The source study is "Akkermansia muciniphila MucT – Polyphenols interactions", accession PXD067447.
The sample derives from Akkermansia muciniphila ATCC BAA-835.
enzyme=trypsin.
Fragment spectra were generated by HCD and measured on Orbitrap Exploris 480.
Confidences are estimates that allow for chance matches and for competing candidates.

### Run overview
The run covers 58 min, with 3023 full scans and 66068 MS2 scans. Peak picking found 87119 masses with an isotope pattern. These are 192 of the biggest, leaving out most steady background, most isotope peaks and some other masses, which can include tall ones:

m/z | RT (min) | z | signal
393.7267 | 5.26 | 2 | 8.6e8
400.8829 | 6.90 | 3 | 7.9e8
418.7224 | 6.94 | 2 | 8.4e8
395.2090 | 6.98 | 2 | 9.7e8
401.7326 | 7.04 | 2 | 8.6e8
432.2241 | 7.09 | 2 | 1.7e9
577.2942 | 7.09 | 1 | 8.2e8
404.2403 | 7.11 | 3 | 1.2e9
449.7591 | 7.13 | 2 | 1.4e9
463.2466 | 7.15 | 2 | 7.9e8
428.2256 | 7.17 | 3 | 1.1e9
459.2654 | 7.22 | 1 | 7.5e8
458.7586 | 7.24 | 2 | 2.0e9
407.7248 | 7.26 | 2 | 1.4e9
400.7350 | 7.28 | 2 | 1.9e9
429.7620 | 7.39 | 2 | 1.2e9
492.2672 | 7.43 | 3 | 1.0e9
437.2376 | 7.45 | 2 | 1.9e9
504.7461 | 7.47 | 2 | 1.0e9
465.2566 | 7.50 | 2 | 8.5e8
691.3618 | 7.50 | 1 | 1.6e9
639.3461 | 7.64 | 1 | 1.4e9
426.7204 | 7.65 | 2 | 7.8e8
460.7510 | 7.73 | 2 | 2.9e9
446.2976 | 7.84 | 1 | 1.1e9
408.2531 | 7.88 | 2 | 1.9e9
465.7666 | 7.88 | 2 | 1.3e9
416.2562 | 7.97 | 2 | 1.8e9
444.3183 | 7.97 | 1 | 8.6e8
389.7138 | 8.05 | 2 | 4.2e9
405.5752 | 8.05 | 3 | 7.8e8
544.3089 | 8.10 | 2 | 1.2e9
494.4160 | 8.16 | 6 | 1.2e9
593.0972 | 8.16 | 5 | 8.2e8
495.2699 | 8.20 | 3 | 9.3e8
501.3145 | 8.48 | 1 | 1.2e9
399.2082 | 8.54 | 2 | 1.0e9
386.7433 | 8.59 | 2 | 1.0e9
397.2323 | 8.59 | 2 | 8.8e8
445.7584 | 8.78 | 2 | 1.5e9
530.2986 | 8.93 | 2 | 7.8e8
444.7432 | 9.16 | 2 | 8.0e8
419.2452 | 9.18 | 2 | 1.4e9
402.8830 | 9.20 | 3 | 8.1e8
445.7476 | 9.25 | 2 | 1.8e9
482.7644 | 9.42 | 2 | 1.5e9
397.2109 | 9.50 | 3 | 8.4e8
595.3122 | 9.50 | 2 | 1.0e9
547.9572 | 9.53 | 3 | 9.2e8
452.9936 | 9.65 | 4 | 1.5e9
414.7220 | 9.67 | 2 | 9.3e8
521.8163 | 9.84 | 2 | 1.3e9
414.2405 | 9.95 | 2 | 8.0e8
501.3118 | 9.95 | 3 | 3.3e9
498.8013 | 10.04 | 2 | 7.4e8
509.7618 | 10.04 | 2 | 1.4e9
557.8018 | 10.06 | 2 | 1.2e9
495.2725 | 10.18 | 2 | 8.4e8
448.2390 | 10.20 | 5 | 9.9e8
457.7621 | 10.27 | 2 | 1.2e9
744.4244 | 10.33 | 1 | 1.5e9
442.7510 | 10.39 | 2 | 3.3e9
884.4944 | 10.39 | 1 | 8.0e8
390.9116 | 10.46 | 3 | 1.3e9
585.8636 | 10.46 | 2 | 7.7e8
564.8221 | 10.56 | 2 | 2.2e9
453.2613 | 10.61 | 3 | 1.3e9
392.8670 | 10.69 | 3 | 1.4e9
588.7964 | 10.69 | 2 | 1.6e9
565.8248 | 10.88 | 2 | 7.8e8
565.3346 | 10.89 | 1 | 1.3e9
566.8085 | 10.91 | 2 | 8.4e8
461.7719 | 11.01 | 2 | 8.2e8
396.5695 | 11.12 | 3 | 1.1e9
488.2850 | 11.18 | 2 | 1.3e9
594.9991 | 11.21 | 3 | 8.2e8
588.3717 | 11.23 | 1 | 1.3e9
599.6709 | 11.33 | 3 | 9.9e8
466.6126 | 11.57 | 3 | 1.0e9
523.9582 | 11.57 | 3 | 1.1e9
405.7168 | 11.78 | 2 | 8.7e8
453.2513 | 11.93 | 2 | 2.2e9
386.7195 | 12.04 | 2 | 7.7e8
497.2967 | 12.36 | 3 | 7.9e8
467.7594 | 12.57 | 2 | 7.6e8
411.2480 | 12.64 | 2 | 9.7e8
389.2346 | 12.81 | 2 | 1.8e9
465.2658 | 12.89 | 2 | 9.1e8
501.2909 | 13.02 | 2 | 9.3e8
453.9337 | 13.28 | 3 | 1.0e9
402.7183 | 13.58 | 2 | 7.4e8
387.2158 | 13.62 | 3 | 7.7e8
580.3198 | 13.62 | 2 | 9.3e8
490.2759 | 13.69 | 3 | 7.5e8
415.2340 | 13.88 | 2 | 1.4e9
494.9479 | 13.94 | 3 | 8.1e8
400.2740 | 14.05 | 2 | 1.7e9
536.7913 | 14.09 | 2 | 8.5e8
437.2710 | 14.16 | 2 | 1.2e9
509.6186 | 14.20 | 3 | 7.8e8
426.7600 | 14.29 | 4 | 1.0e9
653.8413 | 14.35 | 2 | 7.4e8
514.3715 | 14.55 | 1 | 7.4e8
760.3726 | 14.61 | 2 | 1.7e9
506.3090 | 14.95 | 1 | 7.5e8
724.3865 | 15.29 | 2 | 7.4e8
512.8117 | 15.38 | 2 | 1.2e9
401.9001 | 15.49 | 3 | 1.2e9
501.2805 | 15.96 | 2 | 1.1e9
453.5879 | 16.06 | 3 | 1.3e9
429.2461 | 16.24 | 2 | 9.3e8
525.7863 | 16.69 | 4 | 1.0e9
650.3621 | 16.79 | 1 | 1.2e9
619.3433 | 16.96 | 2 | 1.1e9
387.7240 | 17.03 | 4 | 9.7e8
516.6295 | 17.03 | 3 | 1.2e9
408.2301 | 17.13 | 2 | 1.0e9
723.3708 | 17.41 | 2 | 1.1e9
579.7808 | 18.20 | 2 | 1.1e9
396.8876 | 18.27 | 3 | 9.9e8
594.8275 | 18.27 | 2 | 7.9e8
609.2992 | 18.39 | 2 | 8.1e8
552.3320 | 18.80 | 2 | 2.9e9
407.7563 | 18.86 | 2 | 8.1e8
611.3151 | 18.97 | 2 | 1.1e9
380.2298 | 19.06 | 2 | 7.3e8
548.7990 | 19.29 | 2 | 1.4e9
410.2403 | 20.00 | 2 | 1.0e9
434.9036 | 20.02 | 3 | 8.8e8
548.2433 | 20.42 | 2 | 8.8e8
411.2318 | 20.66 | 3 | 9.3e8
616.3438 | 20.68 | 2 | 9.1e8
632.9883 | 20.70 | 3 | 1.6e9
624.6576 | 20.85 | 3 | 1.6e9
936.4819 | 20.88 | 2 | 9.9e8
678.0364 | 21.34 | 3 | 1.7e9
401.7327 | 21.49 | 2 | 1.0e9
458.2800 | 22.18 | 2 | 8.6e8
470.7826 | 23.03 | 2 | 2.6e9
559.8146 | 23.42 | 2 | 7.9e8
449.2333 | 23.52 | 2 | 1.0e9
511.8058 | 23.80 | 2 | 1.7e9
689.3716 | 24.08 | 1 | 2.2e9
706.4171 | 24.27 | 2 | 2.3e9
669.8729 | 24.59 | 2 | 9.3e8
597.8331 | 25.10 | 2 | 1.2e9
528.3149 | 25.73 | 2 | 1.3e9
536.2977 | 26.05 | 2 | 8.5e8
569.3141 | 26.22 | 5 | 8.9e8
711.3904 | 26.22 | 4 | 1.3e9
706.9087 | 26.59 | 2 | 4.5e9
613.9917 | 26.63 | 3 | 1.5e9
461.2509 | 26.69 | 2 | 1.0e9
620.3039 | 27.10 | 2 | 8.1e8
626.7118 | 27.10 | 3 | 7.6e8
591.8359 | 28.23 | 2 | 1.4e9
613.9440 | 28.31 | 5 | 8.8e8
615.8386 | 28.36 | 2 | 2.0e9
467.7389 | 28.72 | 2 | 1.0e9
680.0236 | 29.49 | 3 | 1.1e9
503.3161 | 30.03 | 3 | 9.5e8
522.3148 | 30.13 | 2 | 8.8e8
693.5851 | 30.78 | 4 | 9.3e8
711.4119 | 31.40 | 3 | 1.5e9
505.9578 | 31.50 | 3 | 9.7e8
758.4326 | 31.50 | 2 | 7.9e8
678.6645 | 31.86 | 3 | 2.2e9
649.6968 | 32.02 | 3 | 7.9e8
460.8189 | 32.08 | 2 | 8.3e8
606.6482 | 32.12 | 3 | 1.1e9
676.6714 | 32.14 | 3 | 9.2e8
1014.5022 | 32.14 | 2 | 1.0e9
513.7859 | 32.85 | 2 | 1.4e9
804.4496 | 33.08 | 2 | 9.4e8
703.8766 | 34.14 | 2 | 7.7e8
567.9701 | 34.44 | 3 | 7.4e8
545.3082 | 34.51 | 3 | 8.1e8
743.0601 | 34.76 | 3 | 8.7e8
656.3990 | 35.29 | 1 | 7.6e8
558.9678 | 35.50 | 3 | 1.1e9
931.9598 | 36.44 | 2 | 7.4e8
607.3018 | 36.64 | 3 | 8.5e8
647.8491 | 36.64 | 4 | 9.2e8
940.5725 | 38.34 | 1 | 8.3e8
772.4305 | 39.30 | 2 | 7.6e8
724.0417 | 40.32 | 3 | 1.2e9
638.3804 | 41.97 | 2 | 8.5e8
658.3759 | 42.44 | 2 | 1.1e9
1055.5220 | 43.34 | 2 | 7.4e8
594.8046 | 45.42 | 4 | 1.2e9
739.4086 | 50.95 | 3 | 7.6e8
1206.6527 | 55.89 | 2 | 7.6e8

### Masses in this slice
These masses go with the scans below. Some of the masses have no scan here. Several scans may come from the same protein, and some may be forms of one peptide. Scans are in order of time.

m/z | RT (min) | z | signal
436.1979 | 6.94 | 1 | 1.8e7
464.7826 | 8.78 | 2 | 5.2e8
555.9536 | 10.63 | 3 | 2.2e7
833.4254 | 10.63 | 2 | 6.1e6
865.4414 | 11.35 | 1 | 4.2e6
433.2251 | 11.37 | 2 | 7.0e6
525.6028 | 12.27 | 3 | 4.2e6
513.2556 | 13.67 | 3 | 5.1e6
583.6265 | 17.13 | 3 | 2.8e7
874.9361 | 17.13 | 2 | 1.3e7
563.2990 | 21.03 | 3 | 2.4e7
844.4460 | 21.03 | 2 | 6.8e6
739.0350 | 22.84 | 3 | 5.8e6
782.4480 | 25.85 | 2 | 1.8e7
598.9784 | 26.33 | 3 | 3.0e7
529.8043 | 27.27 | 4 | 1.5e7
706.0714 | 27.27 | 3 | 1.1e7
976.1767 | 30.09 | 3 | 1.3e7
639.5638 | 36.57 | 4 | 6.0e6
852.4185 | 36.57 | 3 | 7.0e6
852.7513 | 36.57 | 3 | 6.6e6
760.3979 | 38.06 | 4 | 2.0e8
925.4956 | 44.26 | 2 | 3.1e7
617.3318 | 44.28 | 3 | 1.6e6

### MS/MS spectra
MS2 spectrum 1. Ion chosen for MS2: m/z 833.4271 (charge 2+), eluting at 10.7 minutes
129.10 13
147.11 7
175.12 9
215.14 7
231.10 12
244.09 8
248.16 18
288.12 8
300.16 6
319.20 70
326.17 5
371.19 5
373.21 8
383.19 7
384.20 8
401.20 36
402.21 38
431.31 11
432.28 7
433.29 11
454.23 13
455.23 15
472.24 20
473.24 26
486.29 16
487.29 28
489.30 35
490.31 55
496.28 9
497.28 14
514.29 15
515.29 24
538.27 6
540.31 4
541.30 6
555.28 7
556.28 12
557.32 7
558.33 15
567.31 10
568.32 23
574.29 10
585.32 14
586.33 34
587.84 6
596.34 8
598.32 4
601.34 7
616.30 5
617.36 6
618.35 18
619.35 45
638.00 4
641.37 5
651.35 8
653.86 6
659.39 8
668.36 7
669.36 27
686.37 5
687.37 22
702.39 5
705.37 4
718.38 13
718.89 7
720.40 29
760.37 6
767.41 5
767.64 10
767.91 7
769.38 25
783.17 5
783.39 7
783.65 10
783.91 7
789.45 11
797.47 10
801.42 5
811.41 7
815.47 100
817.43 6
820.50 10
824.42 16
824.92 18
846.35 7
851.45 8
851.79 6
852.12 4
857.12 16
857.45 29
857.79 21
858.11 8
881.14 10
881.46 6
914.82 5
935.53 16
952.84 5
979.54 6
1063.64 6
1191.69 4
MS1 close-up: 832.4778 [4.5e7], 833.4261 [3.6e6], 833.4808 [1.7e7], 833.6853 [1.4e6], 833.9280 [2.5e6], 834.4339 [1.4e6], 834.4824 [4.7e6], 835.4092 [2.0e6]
Possible identities: {"TEEDQKDFLEKRK": 0.90}
From: HlyD family efflux transporter periplasmic adaptor subunit (Amuc_0694, B2UPZ6)
Labelled peaks: 824.92 prec-NH3++; 824.42 prec-H2O++; 935.53 y7; 718.38 y11++; 129.10 y1-H2O; 231.10 b2; 431.31 y3; 820.50 y6; 596.34 y9++; 147.11 y1; 846.35 b7; 1063.64 y8; 760.37 b12++; 653.86 y10++; 587.84 y9-NH3++; 1191.69 y9

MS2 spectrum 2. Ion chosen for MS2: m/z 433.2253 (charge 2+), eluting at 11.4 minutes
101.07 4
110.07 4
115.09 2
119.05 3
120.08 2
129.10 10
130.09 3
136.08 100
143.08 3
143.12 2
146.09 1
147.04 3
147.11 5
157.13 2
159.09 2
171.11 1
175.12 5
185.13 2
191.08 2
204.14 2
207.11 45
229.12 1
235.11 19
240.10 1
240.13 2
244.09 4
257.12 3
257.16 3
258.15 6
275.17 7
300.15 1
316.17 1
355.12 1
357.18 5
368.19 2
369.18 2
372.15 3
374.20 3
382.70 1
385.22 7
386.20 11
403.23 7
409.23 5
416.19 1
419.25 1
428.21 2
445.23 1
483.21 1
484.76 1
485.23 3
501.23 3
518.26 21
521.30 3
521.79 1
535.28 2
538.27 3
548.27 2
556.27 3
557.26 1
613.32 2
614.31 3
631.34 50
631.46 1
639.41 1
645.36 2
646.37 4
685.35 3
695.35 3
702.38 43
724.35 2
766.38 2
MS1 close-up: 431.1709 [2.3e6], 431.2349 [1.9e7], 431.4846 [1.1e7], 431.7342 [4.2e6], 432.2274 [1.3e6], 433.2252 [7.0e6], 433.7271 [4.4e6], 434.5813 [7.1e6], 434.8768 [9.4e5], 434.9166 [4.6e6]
Possible identities: {"YALDQQK": 0.99}
From: HlyD family efflux transporter periplasmic adaptor subunit (Amuc_0694, B2UPZ6)
Labelled peaks: 136.08 Y immonium; 631.34 y5; 207.11 a2; 702.38 y6; 518.26 y4; 235.11 b2; 386.20 y3-NH3; 129.10 y1-H2O; 275.17 y2; 385.22 y3-H2O; 403.23 y3; 258.15 y2-NH3; 147.11 y1; 357.18 int LDQ; 244.09 int DQ; 101.07 Q immonium; 501.23 y4-NH3; 257.16 y2-H2O; 614.31 y5-NH3; 485.23 int LDQQ; 257.12 int QQ; 372.15 int DQQ; 685.35 y6-NH3; 130.09 y1-NH3; 157.13 int AL-CO; 185.13 int AL; 428.21 int ALDQ; 229.12 int LD; 300.15 int ALD; 316.17 y5++

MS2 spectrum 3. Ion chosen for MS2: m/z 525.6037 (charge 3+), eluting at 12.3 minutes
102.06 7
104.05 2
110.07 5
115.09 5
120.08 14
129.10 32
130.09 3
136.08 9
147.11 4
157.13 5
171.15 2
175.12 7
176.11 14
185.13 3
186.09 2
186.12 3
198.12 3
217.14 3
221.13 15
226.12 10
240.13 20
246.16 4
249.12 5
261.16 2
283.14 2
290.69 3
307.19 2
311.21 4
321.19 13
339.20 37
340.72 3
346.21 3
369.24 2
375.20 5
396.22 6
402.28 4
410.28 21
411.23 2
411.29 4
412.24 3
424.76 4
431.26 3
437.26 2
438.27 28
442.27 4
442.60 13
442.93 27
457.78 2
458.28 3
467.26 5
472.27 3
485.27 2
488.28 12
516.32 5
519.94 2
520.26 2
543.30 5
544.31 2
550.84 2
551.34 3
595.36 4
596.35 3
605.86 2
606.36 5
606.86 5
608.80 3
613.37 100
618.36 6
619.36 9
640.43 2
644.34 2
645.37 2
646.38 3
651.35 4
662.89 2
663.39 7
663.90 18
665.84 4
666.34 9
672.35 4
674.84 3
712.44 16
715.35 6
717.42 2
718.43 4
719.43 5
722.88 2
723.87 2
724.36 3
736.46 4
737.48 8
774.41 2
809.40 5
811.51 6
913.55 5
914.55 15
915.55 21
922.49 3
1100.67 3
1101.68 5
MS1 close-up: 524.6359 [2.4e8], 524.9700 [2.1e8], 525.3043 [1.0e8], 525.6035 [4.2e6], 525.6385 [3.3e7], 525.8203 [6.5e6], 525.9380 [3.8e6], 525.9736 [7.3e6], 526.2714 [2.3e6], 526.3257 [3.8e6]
Possible identities: {"ARMLAEEEERVNK": 0.90}
From: HlyD family efflux transporter periplasmic adaptor subunit (Amuc_0694, B2UPZ6)
Labelled peaks: 129.10 y1-H2O; 102.06 E immonium; 516.32 y4; 543.30 b5; 147.11 y1; 672.35 b6; 472.27 b4; 130.09 y1-NH3; 645.37 y5; 261.16 y2; 104.05 M immonium; 774.41 y6

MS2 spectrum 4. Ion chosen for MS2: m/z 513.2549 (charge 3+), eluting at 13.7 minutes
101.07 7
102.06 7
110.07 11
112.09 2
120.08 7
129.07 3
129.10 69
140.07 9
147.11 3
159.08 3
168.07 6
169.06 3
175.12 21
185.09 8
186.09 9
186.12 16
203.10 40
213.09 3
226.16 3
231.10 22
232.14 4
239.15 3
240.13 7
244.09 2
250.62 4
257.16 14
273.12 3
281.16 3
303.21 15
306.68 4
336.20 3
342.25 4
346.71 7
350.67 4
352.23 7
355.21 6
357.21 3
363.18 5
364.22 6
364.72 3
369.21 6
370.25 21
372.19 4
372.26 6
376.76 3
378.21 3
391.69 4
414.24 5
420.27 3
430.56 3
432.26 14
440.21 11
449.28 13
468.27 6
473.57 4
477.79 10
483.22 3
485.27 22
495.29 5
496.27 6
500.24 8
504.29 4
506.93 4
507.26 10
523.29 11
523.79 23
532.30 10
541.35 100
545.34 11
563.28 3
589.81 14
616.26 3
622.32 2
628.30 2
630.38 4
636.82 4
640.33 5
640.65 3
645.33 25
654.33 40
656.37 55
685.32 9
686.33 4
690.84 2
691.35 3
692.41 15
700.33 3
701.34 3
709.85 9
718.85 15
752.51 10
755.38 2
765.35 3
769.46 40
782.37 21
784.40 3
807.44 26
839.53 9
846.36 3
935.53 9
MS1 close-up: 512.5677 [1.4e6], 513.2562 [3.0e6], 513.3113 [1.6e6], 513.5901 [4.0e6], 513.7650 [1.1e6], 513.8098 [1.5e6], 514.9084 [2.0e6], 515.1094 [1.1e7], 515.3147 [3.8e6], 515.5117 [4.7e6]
Relative to scan 1, the neutral mass is about 128.10 Da lighter. Shared peaks include scan 1's b2 and b7. Moved by the same mass, divided by the ion's charge: that scan's y3 to 303.21 (y2 here), y6 to 692.41 (y5 here), y7 to 807.44 (y6 here), y8 to 935.53 (y7 here), y9++ to 532.30 (y8++ here).
Possible identities: {"TEEDQKDFLEKR": 0.99}
From: HlyD family efflux transporter periplasmic adaptor subunit (Amuc_0694, B2UPZ6)
Labelled peaks: 654.33 y10++; 203.10 a2; 807.44 y6; 645.33 y10-H2O++; 523.79 y8-NH3++; 231.10 b2; 175.12 y1; 692.41 y5; 718.85 y11++; 303.21 y2; 432.26 y3; 589.81 y9++; 545.34 y4; 523.29 y8-H2O++; 507.26 prec-H2O+++; 532.30 y8++; 935.53 y7; 709.85 y11-H2O++; 346.71 y5++; 101.07 Q immonium; 120.08 F immonium; 102.06 E immonium; 468.27 y7++; 414.24 y3-H2O; 372.19 int DQK; 846.36 b7; 213.09 b2-H2O; 112.09 R-NH3 immonium
Another precursor seems to contribute: AGKIDPVIGR, charge 2, m/z 513.31; its peaks: 129.07 b2; 232.14 y2; 257.16 b3; 370.25 b4; 485.27 b5; 541.35 y5; 656.37 y6; 769.46 y7

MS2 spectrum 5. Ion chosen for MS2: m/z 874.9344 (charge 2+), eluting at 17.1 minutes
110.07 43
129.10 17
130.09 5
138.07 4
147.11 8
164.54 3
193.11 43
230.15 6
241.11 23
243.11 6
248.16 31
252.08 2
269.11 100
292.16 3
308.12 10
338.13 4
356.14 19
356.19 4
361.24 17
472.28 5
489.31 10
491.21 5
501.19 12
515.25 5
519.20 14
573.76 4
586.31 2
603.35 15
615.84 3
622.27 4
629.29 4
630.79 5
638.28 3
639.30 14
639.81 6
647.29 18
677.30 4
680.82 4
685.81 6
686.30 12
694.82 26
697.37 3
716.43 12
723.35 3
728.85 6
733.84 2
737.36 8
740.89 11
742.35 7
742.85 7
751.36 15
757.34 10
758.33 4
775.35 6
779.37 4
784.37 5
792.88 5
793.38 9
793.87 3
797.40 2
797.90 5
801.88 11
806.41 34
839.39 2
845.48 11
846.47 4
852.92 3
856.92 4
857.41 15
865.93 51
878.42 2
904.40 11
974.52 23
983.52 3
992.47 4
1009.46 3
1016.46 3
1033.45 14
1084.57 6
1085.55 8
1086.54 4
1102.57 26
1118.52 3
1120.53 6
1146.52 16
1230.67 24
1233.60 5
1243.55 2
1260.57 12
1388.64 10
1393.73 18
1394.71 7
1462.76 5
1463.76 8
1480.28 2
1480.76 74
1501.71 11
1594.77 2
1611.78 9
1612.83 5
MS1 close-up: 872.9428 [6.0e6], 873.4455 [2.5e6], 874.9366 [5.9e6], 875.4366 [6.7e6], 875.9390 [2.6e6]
Possible identities: {"HMSYKQEELNQLTK": 0.99}
From: HlyD family efflux transporter periplasmic adaptor subunit (Amuc_0694, B2UPZ6)
Labelled peaks: 269.11 b2; 1480.76 y12; 865.93 prec-H2O++; 110.07 H immonium; 806.41 y13++; 248.16 y2; 1102.57 y9; 694.82 b11++; 1230.67 y10; 974.52 y8; 241.11 a2; 356.14 b3; 647.29 b5; 1393.73 y11; 129.10 y1-H2O; 361.24 y3; 1146.52 b9; 751.36 b12++; 603.35 y5; 519.20 b4; 1033.45 b8; 686.30 b11-NH3++; 716.43 y6; 501.19 b4-H2O; 1260.57 b10; 740.89 y12++; 801.88 b13++; 1501.71 b12; 904.40 b7; 845.48 y7; 1388.64 b11; 757.34 b6-H2O; 489.31 y4; 1611.78 y13; 793.38 b13-NH3++; 1085.55 y9-NH3; 147.11 y1; 1463.76 y12-NH3; 742.85 b12-NH3++; 742.35 b12-H2O++; 775.35 b6; 243.11 int NQ; 230.15 y2-H2O; 1084.57 y9-H2O; 685.81 b11-H2O++; 792.88 b13-H2O++; 630.79 b10++; 1462.76 y12-H2O; 491.21 a4; 130.09 y1-NH3; 797.90 y13-NH3++; 472.28 y4-NH3; 338.13 b3-H2O; 758.33 b6-NH3; 573.76 b9++; 622.27 b10-NH3++; 629.29 b5-H2O; 356.19 int LNQ; 697.37 y11++; 615.84 y10++; 292.16 int YK; 1243.55 b10-NH3; 797.40 y13-H2O++; 586.31 y5-NH3; 1594.77 y13-NH3

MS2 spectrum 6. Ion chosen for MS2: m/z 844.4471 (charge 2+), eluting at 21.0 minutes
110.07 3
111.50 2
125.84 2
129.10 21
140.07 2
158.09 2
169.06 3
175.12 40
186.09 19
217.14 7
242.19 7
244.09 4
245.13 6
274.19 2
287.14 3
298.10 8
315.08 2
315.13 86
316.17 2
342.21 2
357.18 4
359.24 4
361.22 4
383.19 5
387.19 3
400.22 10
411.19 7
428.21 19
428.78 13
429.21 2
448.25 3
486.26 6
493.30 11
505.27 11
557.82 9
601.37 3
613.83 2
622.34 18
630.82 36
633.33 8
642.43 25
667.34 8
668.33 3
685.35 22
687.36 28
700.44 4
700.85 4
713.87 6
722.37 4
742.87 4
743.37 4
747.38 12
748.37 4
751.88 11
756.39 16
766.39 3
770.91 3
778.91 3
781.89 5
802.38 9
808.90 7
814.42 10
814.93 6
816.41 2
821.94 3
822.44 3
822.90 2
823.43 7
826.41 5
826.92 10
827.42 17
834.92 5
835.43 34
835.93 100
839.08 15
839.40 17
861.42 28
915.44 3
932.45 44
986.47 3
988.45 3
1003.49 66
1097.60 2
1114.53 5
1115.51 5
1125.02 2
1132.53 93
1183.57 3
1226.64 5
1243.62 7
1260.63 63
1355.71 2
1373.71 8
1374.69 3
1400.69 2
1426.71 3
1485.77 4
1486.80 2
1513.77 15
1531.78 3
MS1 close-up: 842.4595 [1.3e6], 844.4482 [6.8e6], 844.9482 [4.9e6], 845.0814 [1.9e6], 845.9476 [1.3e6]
Possible identities: {"MLAEEEERVNKALR": 0.99}
From: HlyD family efflux transporter periplasmic adaptor subunit (Amuc_0694, B2UPZ6)
Labelled peaks: 835.93 prec-NH3++; 175.12 y1; 835.43 prec-H2O++; 622.34 y10++; 1513.77 b13; 428.78 y7++; 493.30 y8++; 557.82 y9++; 217.14 a2; 245.13 b2; 713.87 y12-NH3++; 1226.64 y10-NH3; 700.85 b12++; 700.44 y6; 722.37 y12++; 1485.77 a13; 748.37 b13-H2O++; 359.24 y3; 778.91 y13++; 1426.71 y12-NH3; 988.45 b8; 601.37 y5; 316.17 b3; 1400.69 b12; 342.21 y3-NH3; 1097.60 y9-NH3; 158.09 y1-NH3; 613.83 y10-NH3++; 1355.71 y11-NH3

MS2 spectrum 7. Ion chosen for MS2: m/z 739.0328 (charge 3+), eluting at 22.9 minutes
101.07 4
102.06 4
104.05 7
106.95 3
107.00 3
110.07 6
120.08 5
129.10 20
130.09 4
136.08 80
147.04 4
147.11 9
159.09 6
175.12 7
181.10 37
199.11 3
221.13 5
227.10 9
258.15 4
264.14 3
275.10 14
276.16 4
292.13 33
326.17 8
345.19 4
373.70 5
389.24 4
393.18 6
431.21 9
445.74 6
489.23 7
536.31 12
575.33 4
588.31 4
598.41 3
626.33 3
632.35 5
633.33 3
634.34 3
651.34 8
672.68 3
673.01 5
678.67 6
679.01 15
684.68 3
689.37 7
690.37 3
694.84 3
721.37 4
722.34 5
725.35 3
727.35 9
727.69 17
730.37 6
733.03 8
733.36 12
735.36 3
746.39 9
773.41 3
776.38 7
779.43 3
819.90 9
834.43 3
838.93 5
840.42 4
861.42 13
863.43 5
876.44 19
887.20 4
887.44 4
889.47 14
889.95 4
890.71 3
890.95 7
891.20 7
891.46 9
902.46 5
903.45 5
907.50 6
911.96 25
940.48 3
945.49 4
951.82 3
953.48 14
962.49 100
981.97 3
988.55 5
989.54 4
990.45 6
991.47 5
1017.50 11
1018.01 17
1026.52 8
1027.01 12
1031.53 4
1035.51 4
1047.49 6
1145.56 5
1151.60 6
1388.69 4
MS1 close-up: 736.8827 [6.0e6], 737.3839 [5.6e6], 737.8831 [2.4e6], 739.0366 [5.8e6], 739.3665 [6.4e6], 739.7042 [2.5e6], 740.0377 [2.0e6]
Possible identities: {"YQTALTRTEEDQKDFLEK": 0.99}
From: HlyD family efflux transporter periplasmic adaptor subunit (Amuc_0694, B2UPZ6)
Labelled peaks: 962.49 y16++; 136.08 Y immonium; 292.13 b2; 911.96 y15++; 129.10 y1-H2O; 876.44 y14++; 1018.01 y17-NH3++; 953.48 y16-H2O++; 275.10 b2-NH3; 733.36 prec-NH3+++; 536.31 y4; 147.11 y1; 819.90 y13++; 733.03 prec-H2O+++; 326.17 y5++; 1026.52 y17++; 651.34 y5; 445.74 y7-NH3++; 907.50 y7; 393.18 b3; 903.45 y15-NH3++; 120.08 F immonium; 258.15 y2-H2O; 276.16 y2; 389.24 y3; 130.09 y1-NH3; 101.07 Q immonium; 102.06 E immonium; 779.43 y6; 633.33 y5-H2O; 684.68 y17+++; 264.14 a2

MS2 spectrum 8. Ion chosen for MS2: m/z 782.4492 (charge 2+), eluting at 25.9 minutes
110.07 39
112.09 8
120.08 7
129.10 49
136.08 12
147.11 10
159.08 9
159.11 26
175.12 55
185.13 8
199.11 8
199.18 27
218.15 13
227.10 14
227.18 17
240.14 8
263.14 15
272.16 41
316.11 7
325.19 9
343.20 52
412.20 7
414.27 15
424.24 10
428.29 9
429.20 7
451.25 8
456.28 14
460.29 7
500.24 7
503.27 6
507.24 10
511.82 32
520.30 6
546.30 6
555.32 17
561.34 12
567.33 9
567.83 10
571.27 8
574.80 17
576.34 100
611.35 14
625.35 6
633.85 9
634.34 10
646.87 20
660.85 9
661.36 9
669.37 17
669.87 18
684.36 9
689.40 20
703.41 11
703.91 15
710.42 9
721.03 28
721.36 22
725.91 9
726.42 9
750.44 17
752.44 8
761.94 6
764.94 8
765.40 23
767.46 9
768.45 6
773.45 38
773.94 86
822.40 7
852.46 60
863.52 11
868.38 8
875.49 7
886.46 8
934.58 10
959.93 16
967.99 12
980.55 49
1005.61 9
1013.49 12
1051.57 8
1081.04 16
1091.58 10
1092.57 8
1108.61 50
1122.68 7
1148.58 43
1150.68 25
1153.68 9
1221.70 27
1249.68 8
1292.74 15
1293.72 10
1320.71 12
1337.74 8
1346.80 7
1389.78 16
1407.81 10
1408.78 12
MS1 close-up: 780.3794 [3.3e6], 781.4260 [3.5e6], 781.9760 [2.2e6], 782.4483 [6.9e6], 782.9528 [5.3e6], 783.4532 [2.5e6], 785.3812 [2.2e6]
Possible identities: {"SALALQKYQTALTR": 0.99}
From: HlyD family efflux transporter periplasmic adaptor subunit (Amuc_0694, B2UPZ6)
Labelled peaks: 773.94 prec-NH3++; 852.46 y7; 175.12 y1; 343.20 b4; 1108.61 y9; 980.55 y8; 272.16 b3; 773.45 prec-H2O++; 1221.70 y10; 646.87 y11++; 689.40 y6; 1389.78 b13; 1292.74 y11; 703.91 y12++ 13C; 611.35 y10++; 456.28 b5; 561.34 y5; 136.08 Y immonium; 703.41 y12++; 1091.58 y9-NH3; 159.08 b2; 428.29 a5; 325.19 b4-H2O; 112.09 R-NH3 immonium; 460.29 y4; 875.49 b8; 546.30 y9-NH3++

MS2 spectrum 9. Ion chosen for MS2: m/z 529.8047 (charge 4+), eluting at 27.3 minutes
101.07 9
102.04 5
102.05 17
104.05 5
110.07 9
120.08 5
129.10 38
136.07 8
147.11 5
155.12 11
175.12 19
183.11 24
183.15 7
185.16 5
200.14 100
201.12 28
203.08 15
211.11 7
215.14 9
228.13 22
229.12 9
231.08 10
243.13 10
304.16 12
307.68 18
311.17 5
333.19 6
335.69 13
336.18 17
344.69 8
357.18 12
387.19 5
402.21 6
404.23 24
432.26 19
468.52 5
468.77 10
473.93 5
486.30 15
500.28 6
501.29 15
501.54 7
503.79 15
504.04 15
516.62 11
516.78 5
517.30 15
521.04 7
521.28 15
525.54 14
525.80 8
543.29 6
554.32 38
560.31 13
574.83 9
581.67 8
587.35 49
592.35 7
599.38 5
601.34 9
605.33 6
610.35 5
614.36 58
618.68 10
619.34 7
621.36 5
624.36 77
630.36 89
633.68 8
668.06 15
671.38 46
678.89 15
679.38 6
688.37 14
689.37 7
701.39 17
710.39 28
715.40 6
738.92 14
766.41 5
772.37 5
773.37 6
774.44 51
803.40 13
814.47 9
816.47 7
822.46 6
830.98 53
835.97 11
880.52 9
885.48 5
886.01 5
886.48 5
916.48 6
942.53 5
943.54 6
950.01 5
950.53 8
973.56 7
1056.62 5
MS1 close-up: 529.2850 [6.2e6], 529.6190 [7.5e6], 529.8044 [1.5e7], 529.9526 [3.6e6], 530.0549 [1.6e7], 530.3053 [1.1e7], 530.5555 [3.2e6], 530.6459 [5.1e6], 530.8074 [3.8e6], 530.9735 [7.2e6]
Possible identities: {"NLEVLKLRYALDQQKER": 0.99}
From: HlyD family efflux transporter periplasmic adaptor subunit (Amuc_0694, B2UPZ6)
Labelled peaks: 200.14 a2; 630.36 y15+++; 830.98 y13++; 774.44 y12++; 587.35 y14+++; 554.32 y13+++; 710.39 y11++; 201.12 int EV-CO; 228.13 b2; 175.12 y1; 432.26 y3; 336.18 y5-NH3++; 102.05 E immonium; 501.29 y16++++; 668.06 y16+++; 688.37 y5; 525.54 prec-NH3++++; 560.31 y4; 803.40 y6; 335.69 y5-H2O++; 357.18 b3; 304.16 y2; 516.62 y12+++; 243.13 int LE; 229.12 int EV; 215.14 int LE-CO; 880.52 y14++; 101.07 Q immonium; 525.80 prec-NH3++++ 13C; 344.69 y5++; 136.07 Y immonium; 501.54 y16++++ 13C; 592.35 b10-NH3++; 211.11 b2-NH3; 543.29 y4-NH3; 822.46 y13-NH3++; 916.48 y7; 402.21 y6++; 473.93 y11+++

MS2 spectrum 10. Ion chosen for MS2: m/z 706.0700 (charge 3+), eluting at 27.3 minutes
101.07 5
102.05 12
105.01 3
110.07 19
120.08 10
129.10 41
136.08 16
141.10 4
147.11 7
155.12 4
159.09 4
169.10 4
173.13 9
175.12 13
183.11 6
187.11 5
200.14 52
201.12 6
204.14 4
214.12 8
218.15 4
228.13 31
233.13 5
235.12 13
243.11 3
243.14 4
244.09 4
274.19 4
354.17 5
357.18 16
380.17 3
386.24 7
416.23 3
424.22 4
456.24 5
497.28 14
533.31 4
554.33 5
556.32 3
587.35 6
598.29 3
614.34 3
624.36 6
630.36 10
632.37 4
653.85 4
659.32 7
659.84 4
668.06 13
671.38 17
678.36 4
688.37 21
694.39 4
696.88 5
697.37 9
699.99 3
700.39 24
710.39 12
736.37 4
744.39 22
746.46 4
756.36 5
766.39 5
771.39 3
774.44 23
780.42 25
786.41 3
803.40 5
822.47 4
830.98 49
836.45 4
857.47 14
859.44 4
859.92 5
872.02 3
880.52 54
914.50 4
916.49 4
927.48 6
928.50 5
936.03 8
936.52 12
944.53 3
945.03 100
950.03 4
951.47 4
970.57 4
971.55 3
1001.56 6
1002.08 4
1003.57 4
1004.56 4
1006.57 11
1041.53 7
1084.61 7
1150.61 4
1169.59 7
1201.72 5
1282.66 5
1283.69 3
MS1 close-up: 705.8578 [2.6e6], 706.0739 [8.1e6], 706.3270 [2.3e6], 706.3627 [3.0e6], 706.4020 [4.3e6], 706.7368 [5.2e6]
The same neutral mass as scan 9, at another charge and at about the same time. Shared peaks include that scan's y7, y11++, y12++, y13++, y14++, y14+++, y15+++ and y16+++.
Possible identities: {"NLEVLKLRYALDQQKER": 0.99}
From: HlyD family efflux transporter periplasmic adaptor subunit (Amuc_0694, B2UPZ6)
Labelled peaks: 945.03 y15++; 880.52 y14++; 200.14 a2; 830.98 y13++; 228.13 b2; 700.39 prec-NH3+++; 774.44 y12++; 688.37 y5; 136.08 Y immonium; 357.18 b3; 175.12 y1; 668.06 y16+++; 710.39 y11++; 102.05 E immonium; 936.52 y15-NH3++; 630.36 y15+++; 936.03 y15-H2O++; 587.35 y14+++; 1001.56 y16++; 101.07 Q immonium; 456.24 b4; 803.40 y6; 244.09 int DQ; 653.85 y10++; 916.49 y7; 822.47 y13-NH3++; 1150.61 y9; 971.55 b16++

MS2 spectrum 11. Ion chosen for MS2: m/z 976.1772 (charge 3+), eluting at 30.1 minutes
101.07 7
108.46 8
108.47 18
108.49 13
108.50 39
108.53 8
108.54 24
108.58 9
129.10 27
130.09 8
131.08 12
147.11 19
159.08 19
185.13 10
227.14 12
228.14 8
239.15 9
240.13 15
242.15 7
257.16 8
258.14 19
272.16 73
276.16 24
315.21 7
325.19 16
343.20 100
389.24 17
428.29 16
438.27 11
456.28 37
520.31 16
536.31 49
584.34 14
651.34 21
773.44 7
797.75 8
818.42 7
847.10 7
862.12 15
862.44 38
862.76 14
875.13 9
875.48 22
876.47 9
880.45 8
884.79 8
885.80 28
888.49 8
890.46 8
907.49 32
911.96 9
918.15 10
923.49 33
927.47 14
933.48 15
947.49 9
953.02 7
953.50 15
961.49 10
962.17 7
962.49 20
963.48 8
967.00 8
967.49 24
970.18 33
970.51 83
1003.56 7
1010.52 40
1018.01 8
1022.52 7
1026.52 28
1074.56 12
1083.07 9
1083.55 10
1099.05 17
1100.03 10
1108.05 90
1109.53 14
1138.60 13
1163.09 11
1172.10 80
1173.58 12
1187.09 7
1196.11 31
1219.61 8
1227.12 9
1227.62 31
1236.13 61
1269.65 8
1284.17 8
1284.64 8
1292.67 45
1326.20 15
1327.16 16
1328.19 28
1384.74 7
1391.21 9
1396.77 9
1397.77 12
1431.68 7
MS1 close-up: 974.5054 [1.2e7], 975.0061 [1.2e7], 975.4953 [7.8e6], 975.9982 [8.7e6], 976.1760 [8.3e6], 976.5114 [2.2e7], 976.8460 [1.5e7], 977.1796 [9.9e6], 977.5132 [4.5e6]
Compared with scan 7, the neutral mass is about 711.43 Da heavier. The peaks in common include scan 7's y2, y3, y4, y5, y7, y15++, y16++ and y17++. Shifted by that mass: scan 7's b2 to 1003.56 (b9 here).
Possible identities: {"SALALQKYQTALTRTEEDQKDFLEK": 0.99}
From: HlyD family efflux transporter periplasmic adaptor subunit (Amuc_0694, B2UPZ6)
Labelled peaks: 343.20 b4; 1108.05 y18++; 970.51 prec-NH3+++; 1172.10 y19++; 272.16 b3; 1236.13 y20++; 536.31 y4; 1292.67 y21++; 1010.52 b18++; 456.28 b5; 970.18 prec-H2O+++; 923.49 y23+++; 907.49 y7; 1196.11 b21++; 1227.62 y20-NH3++; 1328.19 y22++; 885.80 y22+++; 1026.52 y17++; 129.10 y1-H2O; 276.16 y2; 651.34 y5; 962.49 y16++; 147.11 y1; 159.08 b2; 258.14 y2-H2O; 1099.05 y18-H2O++; 389.24 y3; 325.19 b4-H2O; 428.29 a5; 1326.20 b23++; 584.34 b6; 1138.60 b20++; 131.08 a2; 1074.56 b19++; 1163.09 y19-H2O++; 438.27 b5-H2O; 185.13 int AL; 911.96 y15++; 1227.12 y20-H2O++; 1284.17 y21-NH3++; 888.49 b16++; 257.16 int QK; 130.09 y1-NH3; 890.46 y7-NH3; 1018.01 y17-NH3++; 1269.65 b22++; 953.02 b17++; 1022.52 y8; 101.07 Q immonium; 1003.56 b9; 1187.09 b21-H2O++; 242.15 int LQ; 1384.74 y23++; 773.44 b14++

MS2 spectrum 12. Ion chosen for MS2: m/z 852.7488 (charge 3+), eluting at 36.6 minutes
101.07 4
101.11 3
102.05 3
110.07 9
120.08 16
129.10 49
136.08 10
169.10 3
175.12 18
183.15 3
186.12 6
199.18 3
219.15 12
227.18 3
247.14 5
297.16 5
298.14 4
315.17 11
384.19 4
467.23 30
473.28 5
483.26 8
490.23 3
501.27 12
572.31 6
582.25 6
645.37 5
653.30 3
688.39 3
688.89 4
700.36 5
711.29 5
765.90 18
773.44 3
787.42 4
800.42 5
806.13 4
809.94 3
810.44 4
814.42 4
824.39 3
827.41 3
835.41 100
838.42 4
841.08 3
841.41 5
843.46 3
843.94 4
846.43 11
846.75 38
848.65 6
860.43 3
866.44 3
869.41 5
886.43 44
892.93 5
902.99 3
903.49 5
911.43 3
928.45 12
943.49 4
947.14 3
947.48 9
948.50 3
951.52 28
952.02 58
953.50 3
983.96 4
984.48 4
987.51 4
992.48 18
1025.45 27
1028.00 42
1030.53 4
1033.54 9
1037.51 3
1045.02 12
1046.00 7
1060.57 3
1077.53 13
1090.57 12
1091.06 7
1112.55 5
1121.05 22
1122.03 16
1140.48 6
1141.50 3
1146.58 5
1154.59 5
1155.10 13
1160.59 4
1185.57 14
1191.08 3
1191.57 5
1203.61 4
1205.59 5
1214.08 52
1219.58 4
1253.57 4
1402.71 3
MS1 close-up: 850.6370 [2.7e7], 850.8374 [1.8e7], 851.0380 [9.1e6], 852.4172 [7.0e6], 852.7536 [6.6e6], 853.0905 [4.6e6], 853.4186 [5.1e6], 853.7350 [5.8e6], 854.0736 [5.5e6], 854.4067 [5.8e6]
Possible identities: {"KGESVAQADFRILDNSIEDYER at M+1": 0.98}
From: HlyD family efflux transporter periplasmic adaptor subunit (Amuc_0694, B2UPZ6)
Labelled peaks: 835.41 y13++; 1214.08 y21++; 886.43 b9; 1028.00 y17++; 846.75 prec-NH3+++; 467.23 y3; 1025.45 y8; 1121.05 y19++; 175.12 y1; 765.90 b14++; 992.48 y16++; 120.08 F immonium; 1185.57 y20++; 1077.53 y18++; 501.27 b5; 1045.02 b19++; 928.45 y15++; 315.17 b3; 136.08 Y immonium; 483.26 b5-H2O; 582.25 y4; 1140.48 y9; 186.12 b2; 572.31 b6; 700.36 b7; 711.29 y5; 297.16 b3-H2O; 1191.57 b21++ 13C; 892.93 y14++; 1112.55 y19-NH3++; 869.41 b9-NH3; 384.19 b4-H2O; 101.07 Q immonium; 1253.57 y10; 298.14 b3-NH3; 983.96 y16-NH3++; 987.51 b18++; 199.18 int IL-CO; 169.10 b2-NH3; 227.18 int IL; 101.11 a1; 911.43 y7; 102.05 E immonium; 824.39 y6; 1191.08 b21++; 866.44 b16++

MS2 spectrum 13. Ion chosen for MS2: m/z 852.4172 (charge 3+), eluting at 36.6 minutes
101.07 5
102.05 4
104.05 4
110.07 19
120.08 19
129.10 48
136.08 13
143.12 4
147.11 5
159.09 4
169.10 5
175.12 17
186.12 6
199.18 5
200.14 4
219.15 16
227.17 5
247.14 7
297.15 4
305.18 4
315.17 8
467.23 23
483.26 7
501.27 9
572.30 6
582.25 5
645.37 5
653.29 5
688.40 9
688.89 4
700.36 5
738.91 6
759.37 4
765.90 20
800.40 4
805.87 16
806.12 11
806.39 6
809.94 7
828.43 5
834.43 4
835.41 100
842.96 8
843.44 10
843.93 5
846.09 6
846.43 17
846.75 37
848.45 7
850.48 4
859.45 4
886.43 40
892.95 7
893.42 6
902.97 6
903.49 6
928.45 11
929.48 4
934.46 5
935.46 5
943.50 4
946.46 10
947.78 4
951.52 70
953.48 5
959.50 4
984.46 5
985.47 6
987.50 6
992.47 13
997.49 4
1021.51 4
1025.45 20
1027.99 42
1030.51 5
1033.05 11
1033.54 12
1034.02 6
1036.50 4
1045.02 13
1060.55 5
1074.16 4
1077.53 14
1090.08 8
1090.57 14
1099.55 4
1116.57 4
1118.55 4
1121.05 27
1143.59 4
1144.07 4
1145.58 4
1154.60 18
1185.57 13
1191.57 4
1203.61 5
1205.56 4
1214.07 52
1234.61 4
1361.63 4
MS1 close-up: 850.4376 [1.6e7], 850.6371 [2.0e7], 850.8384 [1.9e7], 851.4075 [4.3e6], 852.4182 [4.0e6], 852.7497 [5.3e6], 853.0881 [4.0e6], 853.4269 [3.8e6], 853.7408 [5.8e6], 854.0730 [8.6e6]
Possible identities: {"KGESVAQADFRILDNSIEDYER": 0.99}
From: HlyD family efflux transporter periplasmic adaptor subunit (Amuc_0694, B2UPZ6)
Labelled peaks: 835.41 y13++; 1214.07 y21++; 1027.99 y17++; 886.43 b9; 846.75 prec-NH3+++; 1121.05 y19++; 467.23 y3; 765.90 b14++; 1025.45 y8; 120.08 F immonium; 175.12 y1; 1077.53 y18++; 1185.57 y20++; 136.08 Y immonium; 1045.02 b19++; 992.47 y16++; 928.45 y15++; 501.27 b5; 315.17 b3; 483.26 b5-H2O; 186.12 b2; 987.50 b18++; 572.30 b6; 582.25 y4; 700.36 b7; 101.07 Q immonium; 199.18 int IL-CO; 227.17 int IL; 169.10 b2-NH3; 1205.56 y21-NH3++; 297.15 b3-H2O; 102.05 E immonium; 1036.50 b19-NH3++

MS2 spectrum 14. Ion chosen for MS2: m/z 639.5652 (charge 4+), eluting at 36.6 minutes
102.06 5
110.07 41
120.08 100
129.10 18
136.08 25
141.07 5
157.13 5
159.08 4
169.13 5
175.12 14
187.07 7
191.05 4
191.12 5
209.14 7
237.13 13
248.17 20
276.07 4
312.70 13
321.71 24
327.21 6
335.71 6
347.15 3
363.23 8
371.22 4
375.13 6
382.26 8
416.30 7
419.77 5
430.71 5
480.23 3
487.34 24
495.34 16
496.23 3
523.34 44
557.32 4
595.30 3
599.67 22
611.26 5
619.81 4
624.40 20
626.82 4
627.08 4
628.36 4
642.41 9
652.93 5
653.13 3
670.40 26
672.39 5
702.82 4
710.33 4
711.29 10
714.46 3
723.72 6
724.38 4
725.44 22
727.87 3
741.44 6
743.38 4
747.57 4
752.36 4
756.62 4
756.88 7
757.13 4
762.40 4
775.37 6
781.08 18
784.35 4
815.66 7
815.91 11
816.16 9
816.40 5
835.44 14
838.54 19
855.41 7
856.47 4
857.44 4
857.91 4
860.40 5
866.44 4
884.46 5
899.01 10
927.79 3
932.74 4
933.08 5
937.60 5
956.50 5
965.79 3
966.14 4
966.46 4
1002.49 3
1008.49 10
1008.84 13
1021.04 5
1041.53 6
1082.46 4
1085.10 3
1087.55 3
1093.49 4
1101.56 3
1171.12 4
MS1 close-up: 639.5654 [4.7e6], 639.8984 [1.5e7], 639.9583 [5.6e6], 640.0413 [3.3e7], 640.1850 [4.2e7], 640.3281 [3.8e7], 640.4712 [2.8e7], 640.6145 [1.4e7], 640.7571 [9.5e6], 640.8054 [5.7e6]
Possible identities: {"KGESVAQADFRILDNSIEDYER": 0.60}
From: HlyD family efflux transporter periplasmic adaptor subunit (Amuc_0694, B2UPZ6), if the peptide is right
Labelled peaks: 120.08 F immonium; 136.08 Y immonium; 175.12 y1; 711.29 y5; 102.06 E immonium; 857.44 b16-H2O++; 866.44 b16++; 857.91 b16-NH3++; 347.15 y5-H2O++; 595.30 b11++

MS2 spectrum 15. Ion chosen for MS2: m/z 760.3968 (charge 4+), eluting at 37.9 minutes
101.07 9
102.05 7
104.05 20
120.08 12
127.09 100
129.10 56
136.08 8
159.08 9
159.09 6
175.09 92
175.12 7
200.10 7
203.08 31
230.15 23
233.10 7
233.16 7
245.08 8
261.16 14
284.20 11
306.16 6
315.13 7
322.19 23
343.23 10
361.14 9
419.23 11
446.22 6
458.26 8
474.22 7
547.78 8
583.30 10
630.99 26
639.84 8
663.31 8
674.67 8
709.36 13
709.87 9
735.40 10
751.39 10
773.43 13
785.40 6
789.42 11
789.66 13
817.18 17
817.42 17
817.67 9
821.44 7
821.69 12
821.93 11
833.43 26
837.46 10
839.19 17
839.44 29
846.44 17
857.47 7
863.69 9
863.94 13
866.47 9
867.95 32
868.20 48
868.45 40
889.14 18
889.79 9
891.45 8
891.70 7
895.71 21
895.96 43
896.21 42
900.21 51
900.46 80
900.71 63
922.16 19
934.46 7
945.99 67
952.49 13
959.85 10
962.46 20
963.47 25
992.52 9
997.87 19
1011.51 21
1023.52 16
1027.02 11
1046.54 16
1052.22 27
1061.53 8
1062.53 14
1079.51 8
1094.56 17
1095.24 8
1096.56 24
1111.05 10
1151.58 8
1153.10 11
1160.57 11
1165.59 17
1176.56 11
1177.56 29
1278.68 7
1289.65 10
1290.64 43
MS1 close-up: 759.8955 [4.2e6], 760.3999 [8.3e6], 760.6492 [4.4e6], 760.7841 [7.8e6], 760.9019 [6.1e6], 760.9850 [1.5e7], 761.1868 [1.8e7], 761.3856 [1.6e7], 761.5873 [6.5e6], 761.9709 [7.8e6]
Possible identities: {"GTSDIFLLGIMPQGSSVKKGESVAQADFR": 0.90}
From: HlyD family efflux transporter periplasmic adaptor subunit (Amuc_0694, B2UPZ6)
Labelled peaks: 945.99 y18++; 833.43 y16++; 630.99 y18+++; 1096.56 y21++; 322.19 y2; 1011.51 y19++; 104.05 M immonium; 120.08 F immonium; 1153.10 y22++; 159.08 b2; 361.14 b4; 101.07 Q immonium; 674.67 y19+++; 1079.51 y10; 175.12 y1; 102.05 E immonium; 474.22 b5; 446.22 a5
Another precursor seems to contribute: TKLDVEGILDEMR, charge 2, m/z 759.90; its peaks: 230.15 b2; 306.16 y2; 343.23 b3; 458.26 b4; 663.31 y5; 962.46 y8; 1061.53 y9; 1176.56 y10; 1289.65 y11

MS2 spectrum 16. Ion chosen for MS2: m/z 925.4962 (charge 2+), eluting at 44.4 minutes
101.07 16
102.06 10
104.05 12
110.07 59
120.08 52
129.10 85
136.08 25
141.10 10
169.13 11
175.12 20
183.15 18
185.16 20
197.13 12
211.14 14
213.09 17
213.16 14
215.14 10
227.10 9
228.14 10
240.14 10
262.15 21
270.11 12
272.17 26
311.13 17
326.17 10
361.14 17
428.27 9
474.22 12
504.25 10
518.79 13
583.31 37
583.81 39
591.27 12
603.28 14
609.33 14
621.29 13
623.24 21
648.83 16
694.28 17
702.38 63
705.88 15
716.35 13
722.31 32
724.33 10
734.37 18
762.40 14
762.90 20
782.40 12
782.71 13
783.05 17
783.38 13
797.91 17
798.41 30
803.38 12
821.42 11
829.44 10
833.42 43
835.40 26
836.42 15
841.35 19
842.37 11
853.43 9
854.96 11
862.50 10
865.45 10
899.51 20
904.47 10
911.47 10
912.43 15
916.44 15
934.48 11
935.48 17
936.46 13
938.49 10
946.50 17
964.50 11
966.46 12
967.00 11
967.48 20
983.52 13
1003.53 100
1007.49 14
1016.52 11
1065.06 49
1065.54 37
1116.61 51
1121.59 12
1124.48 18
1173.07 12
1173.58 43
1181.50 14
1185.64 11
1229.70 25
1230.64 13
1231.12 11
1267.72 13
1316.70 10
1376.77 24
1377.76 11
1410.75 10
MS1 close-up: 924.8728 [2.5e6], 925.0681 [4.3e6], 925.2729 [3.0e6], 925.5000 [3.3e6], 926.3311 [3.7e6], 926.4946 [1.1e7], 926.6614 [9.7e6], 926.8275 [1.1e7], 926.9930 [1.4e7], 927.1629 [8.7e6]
Possible identities: {"GTSDIFLLGIMPQGSSVK": 0.90}
From: HlyD family efflux transporter periplasmic adaptor subunit (Amuc_0694, B2UPZ6)
Labelled peaks: 1003.53 y10; 129.10 y1-H2O; 702.38 y7; 120.08 F immonium; 1116.61 y11; 833.42 y8; 1229.70 y12; 1376.77 y13; 734.37 b7; 946.50 y9; 361.14 b4; 101.07 Q immonium; 603.28 b6-H2O; 716.35 b7-H2O; 621.29 b6; 104.05 M immonium; 474.22 b5; 904.47 b9; 829.44 b8-H2O

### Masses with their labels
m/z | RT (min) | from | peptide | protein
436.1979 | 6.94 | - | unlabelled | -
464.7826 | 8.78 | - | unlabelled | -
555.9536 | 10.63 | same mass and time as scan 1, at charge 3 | TEEDQKDFLEKRK | HlyD family efflux transporter periplasmic adaptor subunit (B2UPZ6)
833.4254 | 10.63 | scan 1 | TEEDQKDFLEKRK | HlyD family efflux transporter periplasmic adaptor subunit (B2UPZ6)
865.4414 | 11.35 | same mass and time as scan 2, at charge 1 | YALDQQK | HlyD family efflux transporter periplasmic adaptor subunit (B2UPZ6)
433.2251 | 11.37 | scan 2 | YALDQQK | HlyD family efflux transporter periplasmic adaptor subunit (B2UPZ6)
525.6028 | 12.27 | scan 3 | ARMLAEEEERVNK | HlyD family efflux transporter periplasmic adaptor subunit (B2UPZ6)
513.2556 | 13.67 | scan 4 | TEEDQKDFLEKR | HlyD family efflux transporter periplasmic adaptor subunit (B2UPZ6)
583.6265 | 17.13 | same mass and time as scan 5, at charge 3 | HMSYKQEELNQLTK | HlyD family efflux transporter periplasmic adaptor subunit (B2UPZ6)
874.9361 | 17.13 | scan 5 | HMSYKQEELNQLTK | HlyD family efflux transporter periplasmic adaptor subunit (B2UPZ6)
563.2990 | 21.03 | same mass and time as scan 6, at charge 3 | MLAEEEERVNKALR | HlyD family efflux transporter periplasmic adaptor subunit (B2UPZ6)
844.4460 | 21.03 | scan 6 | MLAEEEERVNKALR | HlyD family efflux transporter periplasmic adaptor subunit (B2UPZ6)
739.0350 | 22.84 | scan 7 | YQTALTRTEEDQKDFLEK | HlyD family efflux transporter periplasmic adaptor subunit (B2UPZ6)
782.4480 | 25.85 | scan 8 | SALALQKYQTALTR | HlyD family efflux transporter periplasmic adaptor subunit (B2UPZ6)
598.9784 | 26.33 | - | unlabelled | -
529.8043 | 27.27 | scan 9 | NLEVLKLRYALDQQKER | HlyD family efflux transporter periplasmic adaptor subunit (B2UPZ6)
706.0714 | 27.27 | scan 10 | NLEVLKLRYALDQQKER | HlyD family efflux transporter periplasmic adaptor subunit (B2UPZ6)
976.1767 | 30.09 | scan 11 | SALALQKYQTALTRTEEDQKDFLEK | HlyD family efflux transporter periplasmic adaptor subunit (B2UPZ6)
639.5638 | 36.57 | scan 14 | KGESVAQADFRILDNSIEDYER (uncertain) | HlyD family efflux transporter periplasmic adaptor subunit (B2UPZ6), if the peptide is right
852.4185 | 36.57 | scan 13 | KGESVAQADFRILDNSIEDYER | HlyD family efflux transporter periplasmic adaptor subunit (B2UPZ6)
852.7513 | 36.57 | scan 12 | KGESVAQADFRILDNSIEDYER at M+1 | HlyD family efflux transporter periplasmic adaptor subunit (B2UPZ6)
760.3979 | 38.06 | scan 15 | GTSDIFLLGIMPQGSSVKKGESVAQADFR | HlyD family efflux transporter periplasmic adaptor subunit (B2UPZ6)
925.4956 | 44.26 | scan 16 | GTSDIFLLGIMPQGSSVK | HlyD family efflux transporter periplasmic adaptor subunit (B2UPZ6)
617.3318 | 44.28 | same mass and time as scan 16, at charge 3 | GTSDIFLLGIMPQGSSVK | HlyD family efflux transporter periplasmic adaptor subunit (B2UPZ6)

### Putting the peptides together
- Scans 1, 2, 3, 4, 5, 6, 7, 8, 9, 10, 11, 12, 13, 15 and 16: 13 peptides of HlyD family efflux transporter periplasmic adaptor subunit (Amuc_0694, B2UPZ6). These scans cover residues 46-85 and 91-164 of its 394 residues. Scan 14 may belong here too.